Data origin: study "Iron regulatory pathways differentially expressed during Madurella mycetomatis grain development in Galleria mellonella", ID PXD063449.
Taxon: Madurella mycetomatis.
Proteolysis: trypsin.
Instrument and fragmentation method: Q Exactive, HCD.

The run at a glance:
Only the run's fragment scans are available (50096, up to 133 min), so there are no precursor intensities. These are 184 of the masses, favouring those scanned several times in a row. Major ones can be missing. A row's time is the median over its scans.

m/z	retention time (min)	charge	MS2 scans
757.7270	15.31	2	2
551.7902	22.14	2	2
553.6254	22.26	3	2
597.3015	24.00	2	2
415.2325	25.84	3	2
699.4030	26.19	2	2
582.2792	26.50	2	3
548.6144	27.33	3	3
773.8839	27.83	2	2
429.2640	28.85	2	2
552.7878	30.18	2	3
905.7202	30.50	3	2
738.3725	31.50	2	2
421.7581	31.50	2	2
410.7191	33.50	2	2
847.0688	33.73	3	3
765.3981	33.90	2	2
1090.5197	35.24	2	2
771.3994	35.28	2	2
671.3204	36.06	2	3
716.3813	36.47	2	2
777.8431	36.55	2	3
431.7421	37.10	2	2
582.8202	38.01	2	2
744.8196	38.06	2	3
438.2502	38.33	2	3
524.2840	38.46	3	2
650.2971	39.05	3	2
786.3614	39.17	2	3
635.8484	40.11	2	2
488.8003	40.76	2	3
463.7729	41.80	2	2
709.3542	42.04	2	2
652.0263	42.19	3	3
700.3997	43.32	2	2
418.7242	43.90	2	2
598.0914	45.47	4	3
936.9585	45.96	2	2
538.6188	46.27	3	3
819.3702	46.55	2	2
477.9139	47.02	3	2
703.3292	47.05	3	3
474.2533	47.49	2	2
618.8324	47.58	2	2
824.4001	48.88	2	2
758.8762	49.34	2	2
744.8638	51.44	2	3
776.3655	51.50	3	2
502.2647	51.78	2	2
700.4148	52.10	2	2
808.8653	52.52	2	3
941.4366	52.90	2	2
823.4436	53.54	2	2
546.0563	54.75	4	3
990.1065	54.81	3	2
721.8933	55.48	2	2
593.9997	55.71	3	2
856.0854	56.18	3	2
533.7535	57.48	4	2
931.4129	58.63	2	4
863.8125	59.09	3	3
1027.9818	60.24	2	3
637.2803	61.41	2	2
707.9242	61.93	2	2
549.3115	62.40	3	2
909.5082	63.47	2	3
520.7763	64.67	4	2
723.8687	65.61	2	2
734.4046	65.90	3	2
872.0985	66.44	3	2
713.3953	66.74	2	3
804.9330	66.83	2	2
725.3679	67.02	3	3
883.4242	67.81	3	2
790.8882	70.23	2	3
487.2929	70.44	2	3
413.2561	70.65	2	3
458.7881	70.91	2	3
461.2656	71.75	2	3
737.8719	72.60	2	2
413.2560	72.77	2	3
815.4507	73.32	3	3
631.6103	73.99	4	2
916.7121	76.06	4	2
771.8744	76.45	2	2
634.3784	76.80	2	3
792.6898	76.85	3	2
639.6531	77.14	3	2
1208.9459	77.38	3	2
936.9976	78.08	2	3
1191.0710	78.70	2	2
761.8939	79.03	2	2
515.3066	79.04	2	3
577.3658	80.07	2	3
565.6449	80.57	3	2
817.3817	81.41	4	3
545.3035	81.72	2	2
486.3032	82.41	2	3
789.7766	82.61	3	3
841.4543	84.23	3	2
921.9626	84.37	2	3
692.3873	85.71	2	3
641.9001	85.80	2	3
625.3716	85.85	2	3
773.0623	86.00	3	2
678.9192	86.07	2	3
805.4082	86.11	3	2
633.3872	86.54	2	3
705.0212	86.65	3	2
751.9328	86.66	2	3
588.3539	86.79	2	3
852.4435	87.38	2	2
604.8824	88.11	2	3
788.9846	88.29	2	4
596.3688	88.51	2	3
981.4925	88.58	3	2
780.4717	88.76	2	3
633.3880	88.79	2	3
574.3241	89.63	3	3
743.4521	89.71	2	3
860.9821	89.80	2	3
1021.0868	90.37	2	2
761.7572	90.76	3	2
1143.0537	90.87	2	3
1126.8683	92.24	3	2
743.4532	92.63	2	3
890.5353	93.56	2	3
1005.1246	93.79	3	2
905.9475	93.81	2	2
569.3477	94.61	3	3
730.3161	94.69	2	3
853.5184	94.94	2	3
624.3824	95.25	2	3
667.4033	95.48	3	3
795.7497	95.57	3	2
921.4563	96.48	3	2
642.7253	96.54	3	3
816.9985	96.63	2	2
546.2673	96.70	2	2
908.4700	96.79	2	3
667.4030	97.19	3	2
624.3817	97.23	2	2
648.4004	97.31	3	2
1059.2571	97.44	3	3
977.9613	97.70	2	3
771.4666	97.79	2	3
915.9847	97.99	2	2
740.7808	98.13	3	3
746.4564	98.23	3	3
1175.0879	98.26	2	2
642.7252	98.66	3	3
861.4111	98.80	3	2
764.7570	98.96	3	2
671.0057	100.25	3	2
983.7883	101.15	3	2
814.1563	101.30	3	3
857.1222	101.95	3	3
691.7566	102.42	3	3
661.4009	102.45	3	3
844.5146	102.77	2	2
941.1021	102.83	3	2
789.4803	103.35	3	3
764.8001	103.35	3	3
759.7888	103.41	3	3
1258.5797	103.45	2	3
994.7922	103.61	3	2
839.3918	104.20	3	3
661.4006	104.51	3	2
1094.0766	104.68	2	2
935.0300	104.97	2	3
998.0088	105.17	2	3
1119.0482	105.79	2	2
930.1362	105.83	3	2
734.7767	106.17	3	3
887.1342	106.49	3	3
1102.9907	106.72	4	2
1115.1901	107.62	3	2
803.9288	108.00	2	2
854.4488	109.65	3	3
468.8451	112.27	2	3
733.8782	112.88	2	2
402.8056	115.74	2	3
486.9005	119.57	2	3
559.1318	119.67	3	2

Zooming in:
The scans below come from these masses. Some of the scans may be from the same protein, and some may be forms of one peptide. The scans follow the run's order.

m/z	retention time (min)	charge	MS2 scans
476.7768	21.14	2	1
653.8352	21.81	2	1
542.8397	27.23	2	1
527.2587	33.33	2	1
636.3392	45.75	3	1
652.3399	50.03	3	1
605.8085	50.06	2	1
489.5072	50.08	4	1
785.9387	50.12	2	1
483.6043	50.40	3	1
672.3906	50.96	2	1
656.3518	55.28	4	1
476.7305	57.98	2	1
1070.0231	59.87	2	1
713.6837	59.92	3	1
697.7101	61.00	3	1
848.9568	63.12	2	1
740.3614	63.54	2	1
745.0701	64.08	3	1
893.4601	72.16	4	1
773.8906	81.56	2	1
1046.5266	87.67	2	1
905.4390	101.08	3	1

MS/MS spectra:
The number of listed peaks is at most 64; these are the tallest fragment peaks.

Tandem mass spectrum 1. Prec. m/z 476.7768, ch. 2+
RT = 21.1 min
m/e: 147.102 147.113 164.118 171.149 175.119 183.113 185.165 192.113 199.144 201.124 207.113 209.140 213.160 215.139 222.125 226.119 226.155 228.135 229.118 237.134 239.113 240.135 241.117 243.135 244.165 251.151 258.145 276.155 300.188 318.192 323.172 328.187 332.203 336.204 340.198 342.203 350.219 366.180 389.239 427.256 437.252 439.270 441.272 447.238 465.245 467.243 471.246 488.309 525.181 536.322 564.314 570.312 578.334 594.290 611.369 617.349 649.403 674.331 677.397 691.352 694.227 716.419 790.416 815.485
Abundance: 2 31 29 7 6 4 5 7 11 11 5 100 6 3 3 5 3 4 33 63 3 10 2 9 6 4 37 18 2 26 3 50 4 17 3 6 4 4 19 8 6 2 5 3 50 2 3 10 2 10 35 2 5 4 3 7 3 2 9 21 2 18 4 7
Best hit: HVVEVLEK [secure, 99%]
Interpreted peaks:
- 147.113: y(1)
- 276.155: y(2)
- 389.239: y(3)
- 488.309: y(4)
- 617.349: y(5)
- 716.419: y(6)
- 815.485: y(7)
- 237.134: b(2)
- 336.204: b(3)
- 465.245: b(4)
- 564.314: b(5)
- 677.397: b(6)
- 258.145: y(2)-H2O
- 318.192: b(3)-H2O
- 447.238: b(4)-H2O
- 209.140: a(2)
- 437.252: a(4)
- 536.322: a(5)
- 649.403: a(6)
- 171.149: int. VV-CO
- 185.165: int. VL-CO
- 199.144: int. VV
- 201.124: int. VE-CO
- 213.160: int. VL
- 215.139: int. LE-CO
- 229.118: int. VE
- 243.135: int. LE
- 328.187: int. VVE
- 342.203: int. EVL
- 427.256: int. VVEV
- 441.272: int. VEVL
- 471.246: int. EVLE

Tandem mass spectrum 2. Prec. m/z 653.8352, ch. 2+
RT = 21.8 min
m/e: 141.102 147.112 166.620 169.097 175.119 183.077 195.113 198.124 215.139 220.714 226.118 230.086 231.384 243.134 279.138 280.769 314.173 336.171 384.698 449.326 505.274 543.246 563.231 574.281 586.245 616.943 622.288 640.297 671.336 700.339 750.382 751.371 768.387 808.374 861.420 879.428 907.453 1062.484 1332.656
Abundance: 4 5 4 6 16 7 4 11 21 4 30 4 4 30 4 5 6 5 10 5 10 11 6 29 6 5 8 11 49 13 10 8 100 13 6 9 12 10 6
Best hit: LEAPQPPPSNEK [secure, 99%]
Interpreted peaks:
- 147.112: y(1)
- 574.281: y(5)
- 671.336: y(6)
- 336.171: y(6)(2+)
- 768.387: y(7)
- 384.698: y(7)(2+)
- 243.134: b(2)
- 314.173: b(3)
- 750.382: y(7)-H2O
- 879.428: y(8)-NH3
- 215.139: a(2)
- 141.102: int. AP-CO
- 169.097: int. AP
- 195.113: int. PP
- 198.124: int. PQ-CO
- 226.118: int. PQ

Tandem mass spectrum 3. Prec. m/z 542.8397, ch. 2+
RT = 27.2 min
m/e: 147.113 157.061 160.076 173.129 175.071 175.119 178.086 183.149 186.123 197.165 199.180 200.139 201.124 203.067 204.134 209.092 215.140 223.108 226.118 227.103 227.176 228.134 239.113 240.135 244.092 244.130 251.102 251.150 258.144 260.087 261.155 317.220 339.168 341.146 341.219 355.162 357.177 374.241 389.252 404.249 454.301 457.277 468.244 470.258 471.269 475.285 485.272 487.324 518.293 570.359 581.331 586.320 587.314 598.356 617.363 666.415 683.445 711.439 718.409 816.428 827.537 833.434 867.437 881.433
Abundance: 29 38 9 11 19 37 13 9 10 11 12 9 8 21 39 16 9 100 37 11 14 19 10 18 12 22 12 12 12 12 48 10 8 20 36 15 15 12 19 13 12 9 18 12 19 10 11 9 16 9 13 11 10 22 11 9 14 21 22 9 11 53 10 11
Best hit: KENLLLINK [secure, 99%]
Interpreted peaks:
- 147.113: y(1)
- 261.155: y(2)
- 374.241: y(3)
- 487.324: y(4)
- 827.537: y(7)
- 258.144: b(2)
- 485.272: b(4)
- 598.356: b(5)
- 711.439: b(6)
- 244.130: y(2)-NH3
- 240.135: b(2)-H2O
- 355.162: b(3)-NH3
- 468.244: b(4)-NH3
- 581.331: b(5)-NH3
- 404.249: b(7)-NH3(2+)
- 457.277: a(4)
- 570.359: a(5)
- 683.445: a(6)
- 339.168: int. ENL-H2O
- 341.219: int. NLL
- 357.177: int. ENL
- 454.301: int. NLLL
- 470.258: int. ENLL

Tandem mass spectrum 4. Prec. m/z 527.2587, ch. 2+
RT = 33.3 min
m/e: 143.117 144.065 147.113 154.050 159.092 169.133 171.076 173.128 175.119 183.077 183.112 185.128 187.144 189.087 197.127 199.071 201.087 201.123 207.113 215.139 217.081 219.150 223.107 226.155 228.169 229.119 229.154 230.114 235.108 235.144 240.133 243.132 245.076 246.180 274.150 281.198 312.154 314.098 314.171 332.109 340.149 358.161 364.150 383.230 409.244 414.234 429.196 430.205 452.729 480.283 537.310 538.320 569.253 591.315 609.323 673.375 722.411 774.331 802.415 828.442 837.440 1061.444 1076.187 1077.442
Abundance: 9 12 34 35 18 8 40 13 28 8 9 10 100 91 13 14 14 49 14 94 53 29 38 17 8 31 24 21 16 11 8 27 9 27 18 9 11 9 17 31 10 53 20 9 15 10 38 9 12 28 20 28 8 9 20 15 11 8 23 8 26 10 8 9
Best hit: SEDLEAYVK [secure, 99%]
Interpreted peaks:
- 147.113: y(1)
- 246.180: y(2)
- 409.244: y(3)
- 480.283: y(4)
- 609.323: y(5)
- 722.411: y(6)
- 837.440: y(7)
- 217.081: b(2)
- 332.109: b(3)
- 228.169: y(2)-H2O
- 229.154: y(2)-NH3
- 591.315: y(5)-H2O
- 199.071: b(2)-H2O
- 314.098: b(3)-H2O
- 189.087: a(2)
- 314.171: int. LEA
- 340.149: int. EDL-H2O
- 358.161: int. EDL
- 364.150: int. EAY
- 429.196: int. DLEA

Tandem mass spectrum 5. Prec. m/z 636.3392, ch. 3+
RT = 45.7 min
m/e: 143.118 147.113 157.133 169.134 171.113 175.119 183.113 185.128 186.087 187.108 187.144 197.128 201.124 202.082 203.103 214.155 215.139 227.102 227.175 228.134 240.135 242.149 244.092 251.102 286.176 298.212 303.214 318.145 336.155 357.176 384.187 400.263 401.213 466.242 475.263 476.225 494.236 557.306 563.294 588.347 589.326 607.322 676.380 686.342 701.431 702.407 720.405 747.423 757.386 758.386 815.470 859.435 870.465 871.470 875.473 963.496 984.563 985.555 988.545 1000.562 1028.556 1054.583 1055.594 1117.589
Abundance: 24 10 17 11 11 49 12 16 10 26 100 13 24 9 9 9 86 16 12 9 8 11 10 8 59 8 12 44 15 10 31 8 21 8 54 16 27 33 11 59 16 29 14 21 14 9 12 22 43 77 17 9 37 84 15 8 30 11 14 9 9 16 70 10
Best hit: EVQHIIQDENLLSNVR [secure, 99%]
Interpreted peaks:
- 175.119: y(1)
- 475.263: y(4)
- 588.347: y(5)
- 701.431: y(6)
- 815.470: y(7)
- 357.176: b(3)
- 494.236: b(4)
- 607.322: b(5)
- 720.405: b(6)
- 963.496: b(8)
- 476.225: b(4)-H2O
- 201.124: a(2)
- 466.242: a(4)

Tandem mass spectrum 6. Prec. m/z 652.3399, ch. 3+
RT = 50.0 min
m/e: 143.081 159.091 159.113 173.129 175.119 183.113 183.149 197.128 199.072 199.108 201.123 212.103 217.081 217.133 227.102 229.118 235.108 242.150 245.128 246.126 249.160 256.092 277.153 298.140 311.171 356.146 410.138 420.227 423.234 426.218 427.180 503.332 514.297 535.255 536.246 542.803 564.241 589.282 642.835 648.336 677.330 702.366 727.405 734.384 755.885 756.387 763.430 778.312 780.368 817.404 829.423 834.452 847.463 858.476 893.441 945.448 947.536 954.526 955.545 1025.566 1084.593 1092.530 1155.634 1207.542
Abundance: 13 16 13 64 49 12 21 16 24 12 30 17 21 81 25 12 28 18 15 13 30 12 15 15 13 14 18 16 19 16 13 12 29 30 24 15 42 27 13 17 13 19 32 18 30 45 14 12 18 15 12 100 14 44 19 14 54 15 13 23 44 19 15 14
Best hit: SLPFPEEAHIAMEISKR [secure, 99%]
Interpreted peaks:
- 175.119: y(1)
- 503.332: y(4)
- 834.452: y(7)
- 947.536: y(8)
- 1084.593: y(9)
- 542.803: y(9)(2+)
- 1155.634: y(10)
- 642.835: y(11)(2+)
- 755.885: y(13)(2+)
- 829.423: y(14)(2+)
- 201.123: b(2)
- 183.113: b(2)-H2O
- 173.129: a(2)
- 356.146: int. PEE
- 427.180: int. PEEA
- 564.241: int. PEEAH
- 677.330: int. PEEAHI
- 756.387: y(13)(2+) M+1

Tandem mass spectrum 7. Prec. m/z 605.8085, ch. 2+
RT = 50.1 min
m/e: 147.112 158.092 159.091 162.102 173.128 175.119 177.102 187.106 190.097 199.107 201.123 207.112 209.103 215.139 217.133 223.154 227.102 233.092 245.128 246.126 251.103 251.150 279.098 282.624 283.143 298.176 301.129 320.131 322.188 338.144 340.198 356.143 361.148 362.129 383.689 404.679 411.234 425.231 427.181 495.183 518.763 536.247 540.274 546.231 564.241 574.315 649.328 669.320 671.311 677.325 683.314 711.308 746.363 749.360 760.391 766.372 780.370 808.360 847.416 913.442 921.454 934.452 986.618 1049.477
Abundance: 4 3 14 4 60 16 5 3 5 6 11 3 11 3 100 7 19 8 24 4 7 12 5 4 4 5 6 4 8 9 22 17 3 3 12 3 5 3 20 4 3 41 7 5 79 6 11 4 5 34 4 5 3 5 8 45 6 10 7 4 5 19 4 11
Against scan 6, this peptide measures about 744.40 Da lighter. Shared peaks include that scan's b(2). Shifted by that mass, divided by the ion's charge: scan 6's y(9) to 340.198 (y(3) here), y(10) to 411.234 (y(4) here), y(13)(2+) to 383.689 (y(7)(2+) here).
Best hit: SLPFPEEAHIA [secure, 99%]
Interpreted peaks:
- 340.198: y(3)
- 411.234: y(4)
- 540.274: y(5)
- 669.320: y(6)
- 766.372: y(7)
- 383.689: y(7)(2+)
- 913.442: y(8)
- 201.123: b(2)
- 298.176: b(3)
- 322.188: y(3)-H2O
- 173.128: a(2)
- 338.144: int. EAH
- 356.143: int. PEE
- 427.181: int. PEEA
- 564.241: int. PEEAH
- 677.325: int. PEEAHI

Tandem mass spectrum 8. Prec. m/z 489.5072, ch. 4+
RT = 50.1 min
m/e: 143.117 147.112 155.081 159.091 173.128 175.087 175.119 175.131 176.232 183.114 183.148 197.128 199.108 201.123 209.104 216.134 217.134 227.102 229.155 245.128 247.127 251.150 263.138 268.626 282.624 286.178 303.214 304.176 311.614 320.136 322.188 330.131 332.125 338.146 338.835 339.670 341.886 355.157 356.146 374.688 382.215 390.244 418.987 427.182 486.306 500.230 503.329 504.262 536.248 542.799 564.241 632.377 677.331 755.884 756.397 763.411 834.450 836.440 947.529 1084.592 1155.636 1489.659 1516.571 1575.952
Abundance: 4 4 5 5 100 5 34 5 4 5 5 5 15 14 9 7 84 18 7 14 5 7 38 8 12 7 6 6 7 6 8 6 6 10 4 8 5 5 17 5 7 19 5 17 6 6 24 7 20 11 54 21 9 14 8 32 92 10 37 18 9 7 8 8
Same neutral mass as scan 6, at another charge and at about the same time. The peaks in common include scan 6's y(1), y(4), y(7), y(8), y(9), y(9)(2+), y(10) and y(13)(2+).
Best hit: SLPFPEEAHIAMEISKR [secure, 99%]
Interpreted peaks:
- 175.119: y(1)
- 303.214: y(2)
- 390.244: y(3)
- 503.329: y(4)
- 632.377: y(5)
- 763.411: y(6)
- 382.215: y(6)(2+)
- 834.450: y(7)
- 947.529: y(8)
- 1084.592: y(9)
- 542.799: y(9)(2+)
- 1155.636: y(10)
- 755.884: y(13)(2+)
- 504.262: y(13)(3+)
- 201.123: b(2)
- 486.306: y(4)-NH3
- 183.114: b(2)-H2O
- 173.128: a(2)
- 199.108: int. PE-CO
- 209.104: int. AH
- 216.134: int. SK
- 217.134: int. PF-CO
- 227.102: int. PE
- 245.128: int. PF
- 251.150: int. HI
- 320.136: int. EAH-H2O
- 322.188: int. AHI
- 330.131: int. EEA
- 332.125: int. AME
- 338.146: int. EAH
- 356.146: int. PEE
- 427.182: int. PEEA
- 564.241: int. PEEAH

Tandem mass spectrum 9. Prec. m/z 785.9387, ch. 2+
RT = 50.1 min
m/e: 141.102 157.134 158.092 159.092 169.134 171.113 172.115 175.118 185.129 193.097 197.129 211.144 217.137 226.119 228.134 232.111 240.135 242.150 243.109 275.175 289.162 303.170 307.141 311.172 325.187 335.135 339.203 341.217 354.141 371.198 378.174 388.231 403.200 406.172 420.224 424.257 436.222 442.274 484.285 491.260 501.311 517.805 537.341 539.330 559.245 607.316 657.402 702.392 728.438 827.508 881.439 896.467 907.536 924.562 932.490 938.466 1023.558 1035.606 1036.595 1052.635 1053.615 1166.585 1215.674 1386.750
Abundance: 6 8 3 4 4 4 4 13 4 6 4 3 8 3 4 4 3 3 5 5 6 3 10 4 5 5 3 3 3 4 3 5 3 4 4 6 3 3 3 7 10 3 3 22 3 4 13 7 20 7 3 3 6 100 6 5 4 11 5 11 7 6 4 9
Best hit: ALGGGYQPVAGVLVNR [secure, 99%]
Interpreted peaks:
- 175.118: y(1)
- 289.162: y(2)
- 388.231: y(3)
- 501.311: y(4)
- 657.402: y(6)
- 728.438: y(7)
- 827.508: y(8)
- 924.562: y(9)
- 1052.635: y(10)
- 1215.674: y(11)
- 1386.750: y(14)
- 185.129: b(2)
- 242.150: b(3)
- 158.092: y(1)-NH3
- 371.198: y(3)-NH3
- 484.285: y(4)-NH3
- 907.536: y(9)-NH3
- 1035.606: y(10)-NH3
- 896.467: b(10)-H2O
- 157.134: a(2)
- 169.134: int. PV-CO
- 171.113: int. LG
- 197.129: int. PV
- 226.119: int. QP
- 228.134: int. LGG
- 325.187: int. QPV
- 335.135: int. GGGY
- 341.217: int. AGVL
- 406.172: int. GGYQ
- 424.257: int. PVAGV
- 537.341: int. PVAGVL

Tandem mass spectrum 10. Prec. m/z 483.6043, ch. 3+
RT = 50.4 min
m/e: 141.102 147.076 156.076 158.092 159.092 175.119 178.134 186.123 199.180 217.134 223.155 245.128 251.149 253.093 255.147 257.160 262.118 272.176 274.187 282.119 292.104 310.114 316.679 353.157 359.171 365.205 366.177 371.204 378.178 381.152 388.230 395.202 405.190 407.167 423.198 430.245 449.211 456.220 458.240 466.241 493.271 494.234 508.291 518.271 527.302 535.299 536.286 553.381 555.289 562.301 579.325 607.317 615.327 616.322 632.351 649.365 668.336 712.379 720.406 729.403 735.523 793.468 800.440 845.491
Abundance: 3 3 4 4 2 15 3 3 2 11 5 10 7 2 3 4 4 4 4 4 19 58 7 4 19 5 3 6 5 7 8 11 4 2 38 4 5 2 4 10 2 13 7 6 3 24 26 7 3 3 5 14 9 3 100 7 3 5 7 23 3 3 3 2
Best hit: GDHIIIAPPFNVR [secure, 99%]
Interpreted peaks:
- 175.119: y(1)
- 274.187: y(2)
- 388.230: y(3)
- 535.299: y(4)
- 632.351: y(5)
- 316.679: y(5)(2+)
- 729.403: y(6)
- 365.205: y(6)(2+)
- 800.440: y(7)
- 310.114: b(3)
- 423.198: b(4)
- 536.286: b(5)
- 649.365: b(6)
- 720.406: b(7)
- 158.092: y(1)-NH3
- 257.160: y(2)-NH3
- 371.204: y(3)-NH3
- 615.327: y(5)-NH3
- 712.379: y(6)-NH3
- 292.104: b(3)-H2O
- 405.190: b(4)-H2O
- 518.271: b(5)-H2O
- 282.119: a(3)
- 395.202: a(4)
- 508.291: a(5)
- 217.134: int. PF-CO
- 223.155: int. HI-CO
- 245.128: int. PF
- 251.149: int. HI
- 253.093: int. DH
- 262.118: int. FN
- 359.171: int. PFN
- 366.177: int. DHI
- 456.220: int. PPFN
- 458.240: int. PFNV
- 555.289: int. PPFNV

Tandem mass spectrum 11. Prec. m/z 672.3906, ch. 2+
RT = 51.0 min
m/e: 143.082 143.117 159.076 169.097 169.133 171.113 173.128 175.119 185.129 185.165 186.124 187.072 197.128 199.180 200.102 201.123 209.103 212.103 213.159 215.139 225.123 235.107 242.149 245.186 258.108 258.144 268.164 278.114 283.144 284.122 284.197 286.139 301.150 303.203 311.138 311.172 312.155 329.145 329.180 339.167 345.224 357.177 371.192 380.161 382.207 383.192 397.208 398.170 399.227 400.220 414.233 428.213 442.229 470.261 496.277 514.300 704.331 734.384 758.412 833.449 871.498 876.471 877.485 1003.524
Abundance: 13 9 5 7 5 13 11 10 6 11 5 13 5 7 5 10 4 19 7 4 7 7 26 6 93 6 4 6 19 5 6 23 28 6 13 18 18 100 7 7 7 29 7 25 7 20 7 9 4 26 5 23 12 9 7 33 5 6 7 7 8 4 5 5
Best hit: LQVGLVGYPNVGK [favoured, 70%]
Interpreted peaks:
- 303.203: y(3)
- 514.300: y(5)
- 734.384: y(7)
- 833.449: y(8)
- 242.149: b(2)
- 186.124: y(2)-H2O
- 400.220: y(4)-NH3
- 225.123: b(2)-NH3

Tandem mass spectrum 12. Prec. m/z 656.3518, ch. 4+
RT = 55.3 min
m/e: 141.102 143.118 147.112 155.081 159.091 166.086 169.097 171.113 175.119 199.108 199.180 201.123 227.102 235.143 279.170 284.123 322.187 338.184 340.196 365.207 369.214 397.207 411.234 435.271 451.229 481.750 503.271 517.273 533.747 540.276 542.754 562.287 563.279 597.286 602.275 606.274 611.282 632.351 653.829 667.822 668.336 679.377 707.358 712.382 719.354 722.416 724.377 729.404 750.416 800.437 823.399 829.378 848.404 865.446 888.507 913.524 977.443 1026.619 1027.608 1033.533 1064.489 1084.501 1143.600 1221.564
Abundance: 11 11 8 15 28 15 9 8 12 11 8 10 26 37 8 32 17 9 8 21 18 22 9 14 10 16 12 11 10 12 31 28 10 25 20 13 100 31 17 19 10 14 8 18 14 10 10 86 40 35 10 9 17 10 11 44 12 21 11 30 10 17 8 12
Relative to scan 10, the neutral mass is about 1173.59 Da heavier. The peaks in common include that scan's y(1), y(5), y(6), y(6)(2+) and y(7).
Best hit: VYPGTGSADGIRGDHIIIAPPFNVR [probable, 90%]
Interpreted peaks:
- 175.119: y(1)
- 632.351: y(5)
- 729.404: y(6)
- 365.207: y(6)(2+)
- 800.437: y(7)
- 913.524: y(8)
- 1026.619: y(9)
- 712.382: y(6)-NH3
- 235.143: a(2)

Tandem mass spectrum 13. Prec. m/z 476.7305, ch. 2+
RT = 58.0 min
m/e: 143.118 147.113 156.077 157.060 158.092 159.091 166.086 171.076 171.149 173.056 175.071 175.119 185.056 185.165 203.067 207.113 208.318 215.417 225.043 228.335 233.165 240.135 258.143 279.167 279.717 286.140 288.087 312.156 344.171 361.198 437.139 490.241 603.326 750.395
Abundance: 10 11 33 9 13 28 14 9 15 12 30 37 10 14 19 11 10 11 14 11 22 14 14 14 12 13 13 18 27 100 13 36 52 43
Best hit: DSFLEWR [secure, 99%]
Interpreted peaks:
- 175.119: y(1)
- 361.198: y(2)
- 490.241: y(3)
- 603.326: y(4)
- 750.395: y(5)
- 203.067: b(2)
- 158.092: y(1)-NH3
- 344.171: y(2)-NH3
- 185.056: b(2)-H2O
- 175.071: a(2)
- 159.091: immonium W

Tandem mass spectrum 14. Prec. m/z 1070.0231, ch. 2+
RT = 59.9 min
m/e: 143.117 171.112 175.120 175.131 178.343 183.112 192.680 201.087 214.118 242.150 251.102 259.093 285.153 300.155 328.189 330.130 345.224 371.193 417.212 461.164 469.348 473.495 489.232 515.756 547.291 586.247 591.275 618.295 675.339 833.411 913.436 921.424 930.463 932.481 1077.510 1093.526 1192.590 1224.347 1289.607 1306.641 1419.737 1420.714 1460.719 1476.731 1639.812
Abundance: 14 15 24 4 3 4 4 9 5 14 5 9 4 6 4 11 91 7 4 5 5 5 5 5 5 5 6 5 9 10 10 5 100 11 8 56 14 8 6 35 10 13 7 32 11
Best hit: GLAEEYGINVYPGTGSADGIR [secure, 99%]
Interpreted peaks:
- 175.120: y(1)
- 345.224: y(3)
- 675.339: y(7)
- 930.463: y(10)
- 1093.526: y(11)
- 1192.590: y(12)
- 1419.737: y(14)
- 1476.731: y(15)
- 1639.812: y(16)
- 171.112: b(2)
- 242.150: b(3)
- 371.193: b(4)
- 833.411: b(8)
- 1306.641: b(12)
- 913.436: y(10)-NH3
- 1289.607: b(12)-NH3
- 143.117: a(2)
- 201.087: int. AE
- 214.118: int. NV
- 259.093: int. EE
- 285.153: int. GIN
- 330.130: int. AEE
- 417.212: int. VYPG

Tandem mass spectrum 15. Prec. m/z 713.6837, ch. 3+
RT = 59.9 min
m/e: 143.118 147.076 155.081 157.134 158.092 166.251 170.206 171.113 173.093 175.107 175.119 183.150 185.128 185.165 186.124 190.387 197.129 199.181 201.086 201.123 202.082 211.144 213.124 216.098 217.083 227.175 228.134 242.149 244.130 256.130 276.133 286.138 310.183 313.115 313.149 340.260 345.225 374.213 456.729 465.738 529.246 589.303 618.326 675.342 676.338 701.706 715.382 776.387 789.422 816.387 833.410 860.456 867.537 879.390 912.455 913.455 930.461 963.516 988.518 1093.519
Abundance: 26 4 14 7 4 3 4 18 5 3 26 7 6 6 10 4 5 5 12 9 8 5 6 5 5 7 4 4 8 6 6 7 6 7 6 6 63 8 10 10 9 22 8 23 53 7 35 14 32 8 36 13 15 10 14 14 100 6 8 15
Same neutral mass as scan 14, at another charge and at about the same time. The peaks in common include scan 14's b(2), b(3), b(8), y(1), y(3), y(7), y(10) and y(11).
Best hit: GLAEEYGINVYPGTGSADGIR [secure, 99%]
Interpreted peaks:
- 175.119: y(1)
- 345.225: y(3)
- 618.326: y(6)
- 675.342: y(7)
- 776.387: y(8)
- 930.461: y(10)
- 465.738: y(10)(2+)
- 1093.519: y(11)
- 171.113: b(2)
- 242.149: b(3)
- 833.410: b(8)
- 158.092: y(1)-NH3
- 816.387: y(9)-NH3
- 912.455: y(10)-H2O
- 913.455: y(10)-NH3
- 456.729: y(10)-H2O(2+)
- 143.118: a(2)
- 155.081: int. PG
- 157.134: int. LA-CO
- 173.093: int. AE-CO
- 185.128: int. LA
- 201.086: int. AE
- 216.098: int. GTG
- 228.134: int. IN
- 256.130: int. PGT
- 286.138: int. DGI
- 313.149: int. PGTG

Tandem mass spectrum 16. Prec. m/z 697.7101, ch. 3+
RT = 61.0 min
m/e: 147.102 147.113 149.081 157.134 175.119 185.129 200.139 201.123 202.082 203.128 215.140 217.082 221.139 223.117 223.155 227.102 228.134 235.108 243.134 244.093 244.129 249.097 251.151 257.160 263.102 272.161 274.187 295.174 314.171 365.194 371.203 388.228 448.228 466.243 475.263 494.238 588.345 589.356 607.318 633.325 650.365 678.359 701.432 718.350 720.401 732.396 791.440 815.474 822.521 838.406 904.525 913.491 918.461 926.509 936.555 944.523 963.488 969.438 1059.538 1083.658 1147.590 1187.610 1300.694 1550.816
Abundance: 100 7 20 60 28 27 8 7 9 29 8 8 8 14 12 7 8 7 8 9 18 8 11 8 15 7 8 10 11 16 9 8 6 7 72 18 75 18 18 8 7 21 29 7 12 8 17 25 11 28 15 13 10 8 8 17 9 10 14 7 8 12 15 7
Relative to scan 5, this peptide measures about 184.11 Da heavier. Recurring here: scan 5's y(1), y(4), y(5), y(6) and y(7). Shifted by that mass: that scan's b(4) to 678.359 (b(6) here), b(5) to 791.440 (b(7) here), b(6) to 904.525 (b(8) here), b(8) to 1147.590 (b(10) here).
Best hit: ALEVQHIIQDENLLSNVR [secure, 99%]
Interpreted peaks:
- 175.119: y(1)
- 274.187: y(2)
- 388.228: y(3)
- 475.263: y(4)
- 588.345: y(5)
- 701.432: y(6)
- 815.474: y(7)
- 944.523: y(8)
- 1059.538: y(9)
- 1187.610: y(10)
- 1300.694: y(11)
- 1550.816: y(13)
- 185.129: b(2)
- 314.171: b(3)
- 678.359: b(6)
- 791.440: b(7)
- 904.525: b(8)
- 1147.590: b(10)
- 257.160: y(2)-NH3
- 371.203: y(3)-NH3
- 926.509: y(8)-H2O
- 157.134: a(2)
- 650.365: a(6)
- 200.139: int. VQ-CO
- 201.123: int. LS
- 202.082: int. SN
- 215.140: int. LE-CO
- 223.155: int. HI-CO
- 228.134: int. VQ
- 243.134: int. LE
- 244.093: int. QD
- 251.151: int. HI
- 365.194: int. VQH
- 494.238: int. EVQH

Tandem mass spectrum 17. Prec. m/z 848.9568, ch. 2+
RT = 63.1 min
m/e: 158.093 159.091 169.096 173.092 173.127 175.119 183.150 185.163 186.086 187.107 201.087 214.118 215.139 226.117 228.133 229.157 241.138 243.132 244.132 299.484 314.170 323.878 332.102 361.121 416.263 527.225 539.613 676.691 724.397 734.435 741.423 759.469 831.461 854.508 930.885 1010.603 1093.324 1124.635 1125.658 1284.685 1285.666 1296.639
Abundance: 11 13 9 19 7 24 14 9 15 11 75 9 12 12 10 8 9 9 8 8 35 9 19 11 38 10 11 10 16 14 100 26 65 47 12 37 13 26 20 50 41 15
Best hit: AELVC(cam)NGVLPIDQLR [secure, 99%]
Interpreted peaks:
- 175.119: y(1)
- 416.263: y(3)
- 741.423: y(6)
- 854.508: y(7)
- 1010.603: y(9)
- 1124.635: y(10)
- 1284.685: y(11)
- 201.087: b(2)
- 314.170: b(3)
- 158.093: y(1)-NH3
- 724.397: y(6)-NH3
- 173.092: a(2)
- 215.139: int. EL-CO
- 243.132: int. EL
- 332.102: int. C(cam)NG

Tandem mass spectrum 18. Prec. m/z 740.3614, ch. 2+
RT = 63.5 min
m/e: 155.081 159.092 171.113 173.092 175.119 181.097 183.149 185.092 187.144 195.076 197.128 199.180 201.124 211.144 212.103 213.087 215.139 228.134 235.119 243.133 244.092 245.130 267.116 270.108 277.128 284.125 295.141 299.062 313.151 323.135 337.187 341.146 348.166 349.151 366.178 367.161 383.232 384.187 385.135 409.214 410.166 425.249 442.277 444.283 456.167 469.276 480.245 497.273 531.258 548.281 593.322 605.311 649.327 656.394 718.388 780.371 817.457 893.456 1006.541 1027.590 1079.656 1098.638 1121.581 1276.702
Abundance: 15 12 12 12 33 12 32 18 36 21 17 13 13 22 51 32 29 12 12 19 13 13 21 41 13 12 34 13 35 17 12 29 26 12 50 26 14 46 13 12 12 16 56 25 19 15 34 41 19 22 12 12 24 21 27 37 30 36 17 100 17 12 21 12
Best hit: ETQDLLMTPFER [secure, 99%]
Interpreted peaks:
- 175.119: y(1)
- 548.281: y(4)
- 649.327: y(5)
- 780.371: y(6)
- 893.456: y(7)
- 1006.541: y(8)
- 531.258: y(4)-NH3
- 213.087: b(2)-H2O
- 341.146: b(3)-H2O

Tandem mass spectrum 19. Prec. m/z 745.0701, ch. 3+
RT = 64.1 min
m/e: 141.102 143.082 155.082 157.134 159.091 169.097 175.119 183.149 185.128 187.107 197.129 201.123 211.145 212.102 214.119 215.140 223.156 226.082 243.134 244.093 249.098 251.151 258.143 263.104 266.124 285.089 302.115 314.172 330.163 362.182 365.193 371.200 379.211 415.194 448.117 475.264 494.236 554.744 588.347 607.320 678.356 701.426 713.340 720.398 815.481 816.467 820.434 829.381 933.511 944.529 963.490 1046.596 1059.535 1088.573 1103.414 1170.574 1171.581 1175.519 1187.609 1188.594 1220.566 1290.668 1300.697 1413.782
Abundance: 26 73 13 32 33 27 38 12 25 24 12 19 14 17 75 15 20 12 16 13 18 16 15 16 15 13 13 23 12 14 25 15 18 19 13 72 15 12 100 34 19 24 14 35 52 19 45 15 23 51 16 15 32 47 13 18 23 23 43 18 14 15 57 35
Compared with scan 16, this peptide measures about 142.08 Da heavier. Shared peaks include scan 16's y(4), y(5), y(6), y(7), y(8), y(9), y(10) and y(11). Moved by the same mass: that scan's b(6) to 820.434 (b(8) here), b(7) to 933.511 (b(9) here), b(8) to 1046.596 (b(10) here).
Best hit: AAALEVQHIIQDENLLSNVR [secure, 99%]
Interpreted peaks:
- 175.119: y(1)
- 475.264: y(4)
- 588.347: y(5)
- 701.426: y(6)
- 815.481: y(7)
- 944.529: y(8)
- 1059.535: y(9)
- 1187.609: y(10)
- 1300.697: y(11)
- 1413.782: y(12)
- 143.082: b(2)
- 214.119: b(3)
- 820.434: b(8)
- 933.511: b(9)
- 1046.596: b(10)
- 371.200: y(3)-NH3
- 1170.574: y(10)-NH3
- 157.134: int. AL-CO
- 185.128: int. AL
- 201.123: int. LS
- 215.140: int. LE-CO
- 223.156: int. HI-CO
- 243.134: int. LE
- 244.093: int. QD
- 251.151: int. HI
- 266.124: int. QH
- 314.172: int. ALE
- 365.193: int. VQH
- 379.211: int. QHI
- 494.236: int. EVQH
- 1171.581: y(10)-NH3 M+1

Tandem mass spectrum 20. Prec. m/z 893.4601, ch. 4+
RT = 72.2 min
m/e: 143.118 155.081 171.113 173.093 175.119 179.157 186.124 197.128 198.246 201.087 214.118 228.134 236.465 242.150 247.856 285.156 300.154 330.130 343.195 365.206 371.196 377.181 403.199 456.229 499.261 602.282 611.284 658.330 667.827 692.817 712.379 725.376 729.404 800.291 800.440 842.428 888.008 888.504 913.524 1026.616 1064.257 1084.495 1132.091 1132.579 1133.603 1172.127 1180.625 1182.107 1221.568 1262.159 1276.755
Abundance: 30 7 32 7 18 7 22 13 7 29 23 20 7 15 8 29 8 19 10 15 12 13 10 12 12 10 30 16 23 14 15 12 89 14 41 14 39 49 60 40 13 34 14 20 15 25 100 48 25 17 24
Best hit: GLAEEYGINVYPGTGSADGIRGDHIIIAPPFNVR via the M+2 peak [probable, 85%]
Interpreted peaks:
- 175.119: y(1)
- 729.404: y(6)
- 365.206: y(6)(2+)
- 800.440: y(7)
- 913.524: y(8)
- 1026.616: y(9)
- 1276.755: y(11)
- 888.008: y(16)(2+)
- 1132.091: y(22)(2+)
- 1180.625: y(23)(2+)
- 1262.159: y(24)(2+)
- 171.113: b(2)
- 242.150: b(3)
- 371.196: b(4)
- 712.379: y(6)-NH3
- 143.118: a(2)
- 343.195: a(4)
- 155.081: int. PG
- 173.093: int. AE-CO
- 186.124: int. NV-CO
- 201.087: int. AE
- 214.118: int. NV
- 228.134: int. IN
- 285.156: int. GIN
- 330.130: int. AEE
- 377.181: int. NVY
- 888.504: y(16)(2+) M+1

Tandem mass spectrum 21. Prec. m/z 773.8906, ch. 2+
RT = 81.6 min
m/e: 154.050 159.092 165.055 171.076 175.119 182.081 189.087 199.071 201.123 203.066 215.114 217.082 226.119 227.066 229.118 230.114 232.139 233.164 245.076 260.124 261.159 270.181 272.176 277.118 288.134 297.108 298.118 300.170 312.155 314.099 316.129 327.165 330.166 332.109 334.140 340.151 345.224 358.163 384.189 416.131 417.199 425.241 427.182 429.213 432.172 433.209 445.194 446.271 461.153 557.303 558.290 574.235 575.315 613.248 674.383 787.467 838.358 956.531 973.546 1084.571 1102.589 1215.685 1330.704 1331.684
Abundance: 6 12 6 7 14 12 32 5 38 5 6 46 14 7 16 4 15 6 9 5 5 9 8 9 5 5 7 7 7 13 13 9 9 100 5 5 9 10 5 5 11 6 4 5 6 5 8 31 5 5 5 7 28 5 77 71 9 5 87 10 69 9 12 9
Best hit: SEDIEWIVETIGR [secure, 99%]
Interpreted peaks:
- 175.119: y(1)
- 232.139: y(2)
- 345.224: y(3)
- 446.271: y(4)
- 575.315: y(5)
- 674.383: y(6)
- 787.467: y(7)
- 973.546: y(8)
- 1102.589: y(9)
- 1330.704: y(11)
- 217.082: b(2)
- 332.109: b(3)
- 445.194: b(4)
- 574.235: b(5)
- 215.114: y(2)-NH3
- 557.303: y(5)-H2O
- 558.290: y(5)-NH3
- 1084.571: y(9)-H2O
- 199.071: b(2)-H2O
- 314.099: b(3)-H2O
- 427.182: b(4)-H2O
- 189.087: a(2)
- 417.199: a(4)
- 201.123: int. DI-CO
- 227.066: int. ED-H2O
- 229.118: int. DI
- 245.076: int. ED
- 272.176: int. WI-CO
- 288.134: int. EW-CO
- 298.118: int. EW-H2O
- 300.170: int. WI
- 312.155: int. VET-H2O
- 316.129: int. EW
- 330.166: int. VET
- 340.151: int. EDI-H2O
- 358.163: int. EDI
- 429.213: int. IEW
- 159.092: immonium W

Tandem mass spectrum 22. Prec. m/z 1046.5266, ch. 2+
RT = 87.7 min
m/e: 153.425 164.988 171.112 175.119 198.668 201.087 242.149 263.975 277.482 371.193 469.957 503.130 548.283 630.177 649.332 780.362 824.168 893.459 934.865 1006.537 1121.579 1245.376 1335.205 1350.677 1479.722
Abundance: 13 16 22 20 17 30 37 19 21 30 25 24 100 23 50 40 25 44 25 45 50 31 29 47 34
Best hit: GLAELQETQDLLMTPFER via the M+1 peak [secure, 99%]
Interpreted peaks:
- 175.119: y(1)
- 548.283: y(4)
- 649.332: y(5)
- 780.362: y(6)
- 893.459: y(7)
- 1006.537: y(8)
- 1121.579: y(9)
- 1350.677: y(11)
- 1479.722: y(12)
- 171.112: b(2)
- 242.149: b(3)
- 371.193: b(4)
- 201.087: int. AE

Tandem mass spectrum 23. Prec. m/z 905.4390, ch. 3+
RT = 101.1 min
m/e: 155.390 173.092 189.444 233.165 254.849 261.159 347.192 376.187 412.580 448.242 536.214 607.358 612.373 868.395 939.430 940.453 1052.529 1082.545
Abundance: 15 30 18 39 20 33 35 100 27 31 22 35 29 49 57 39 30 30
Best hit: SVTEQGALDEFLATAELAGTDFTAEK [uncertain, 60%]
Interpreted peaks:
- 347.192: y(3)
- 448.242: y(4)
- 868.395: y(8)
- 939.430: y(9)
- 1052.529: y(10)

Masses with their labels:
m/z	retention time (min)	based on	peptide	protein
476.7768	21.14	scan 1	HVVEVLEK	Aminotransferase YodT (A0A150ASM3)
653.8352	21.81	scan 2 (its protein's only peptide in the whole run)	LEAPQPPPSNEK	Mitochondrial import inner membrane translocase subunit tim17 (A0A175WDC6) (rests on one peptide)
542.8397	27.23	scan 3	KENLLLINK	Large subunit GTPase 1 (A0A175W1P9)
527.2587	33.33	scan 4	SEDLEAYVK	Large subunit GTPase 1 (A0A175W1P9)
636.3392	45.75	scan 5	EVQHIIQDENLLSNVR	Aminotransferase YodT (A0A150ASM3)
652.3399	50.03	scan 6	SLPFPEEAHIAMEISKR	Aminotransferase YodT (A0A150ASM3)
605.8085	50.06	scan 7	SLPFPEEAHIA	Aminotransferase YodT (A0A150ASM3)
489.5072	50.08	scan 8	SLPFPEEAHIAMEISKR	Aminotransferase YodT (A0A150ASM3)
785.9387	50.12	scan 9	ALGGGYQPVAGVLVNR	Aminotransferase YodT (A0A150ASM3)
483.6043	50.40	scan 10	GDHIIIAPPFNVR	Aminotransferase YodT (A0A150ASM3)
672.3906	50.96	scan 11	LQVGLVGYPNVGK (uncertain)	Large subunit GTPase 1 (A0A175W1P9), if the peptide is right
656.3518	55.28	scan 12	VYPGTGSADGIRGDHIIIAPPFNVR	Aminotransferase YodT (A0A150ASM3)
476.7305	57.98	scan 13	DSFLEWR	Large subunit GTPase 1 (A0A175W1P9)
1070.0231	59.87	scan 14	GLAEEYGINVYPGTGSADGIR	Aminotransferase YodT (A0A150ASM3)
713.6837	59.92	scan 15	GLAEEYGINVYPGTGSADGIR	Aminotransferase YodT (A0A150ASM3)
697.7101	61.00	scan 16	ALEVQHIIQDENLLSNVR	Aminotransferase YodT (A0A150ASM3)
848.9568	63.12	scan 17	AELVC(cam)NGVLPIDQLR	Large subunit GTPase 1 (A0A175W1P9)
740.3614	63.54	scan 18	ETQDLLMTPFER	Large subunit GTPase 1 (A0A175W1P9)
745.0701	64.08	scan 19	AAALEVQHIIQDENLLSNVR	Aminotransferase YodT (A0A150ASM3)
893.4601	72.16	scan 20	GLAEEYGINVYPGTGSADGIRGDHIIIAPPFNVR via the M+2 peak	Aminotransferase YodT (A0A150ASM3)
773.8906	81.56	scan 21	SEDIEWIVETIGR	Aminotransferase YodT (A0A150ASM3)
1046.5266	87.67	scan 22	GLAELQETQDLLMTPFER via the M+1 peak	Large subunit GTPase 1 (A0A175W1P9)
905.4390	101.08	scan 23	SVTEQGALDEFLATAELAGTDFTAEK (uncertain)	Large subunit GTPase 1 (A0A175W1P9), if the peptide is right

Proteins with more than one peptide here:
- Scans 1, 5, 6, 7, 8, 9, 10, 12, 14, 15, 16, 19, 20 and 21: 12 peptides of Aminotransferase YodT (MMYC01_200099, A0A150ASM3). These scans cover residues 295-318, 337-356 and 397-460 of its 472 residues.
- Scans 3, 4, 13, 17, 18 and 22: 6 peptides of Large subunit GTPase 1 (MMYC01_205367, A0A175W1P9). These scans cover residues 145-151, 153-170, 202-210, 216-224 and 401-415 of its 645 residues. Scans 11 and 23 may belong here too.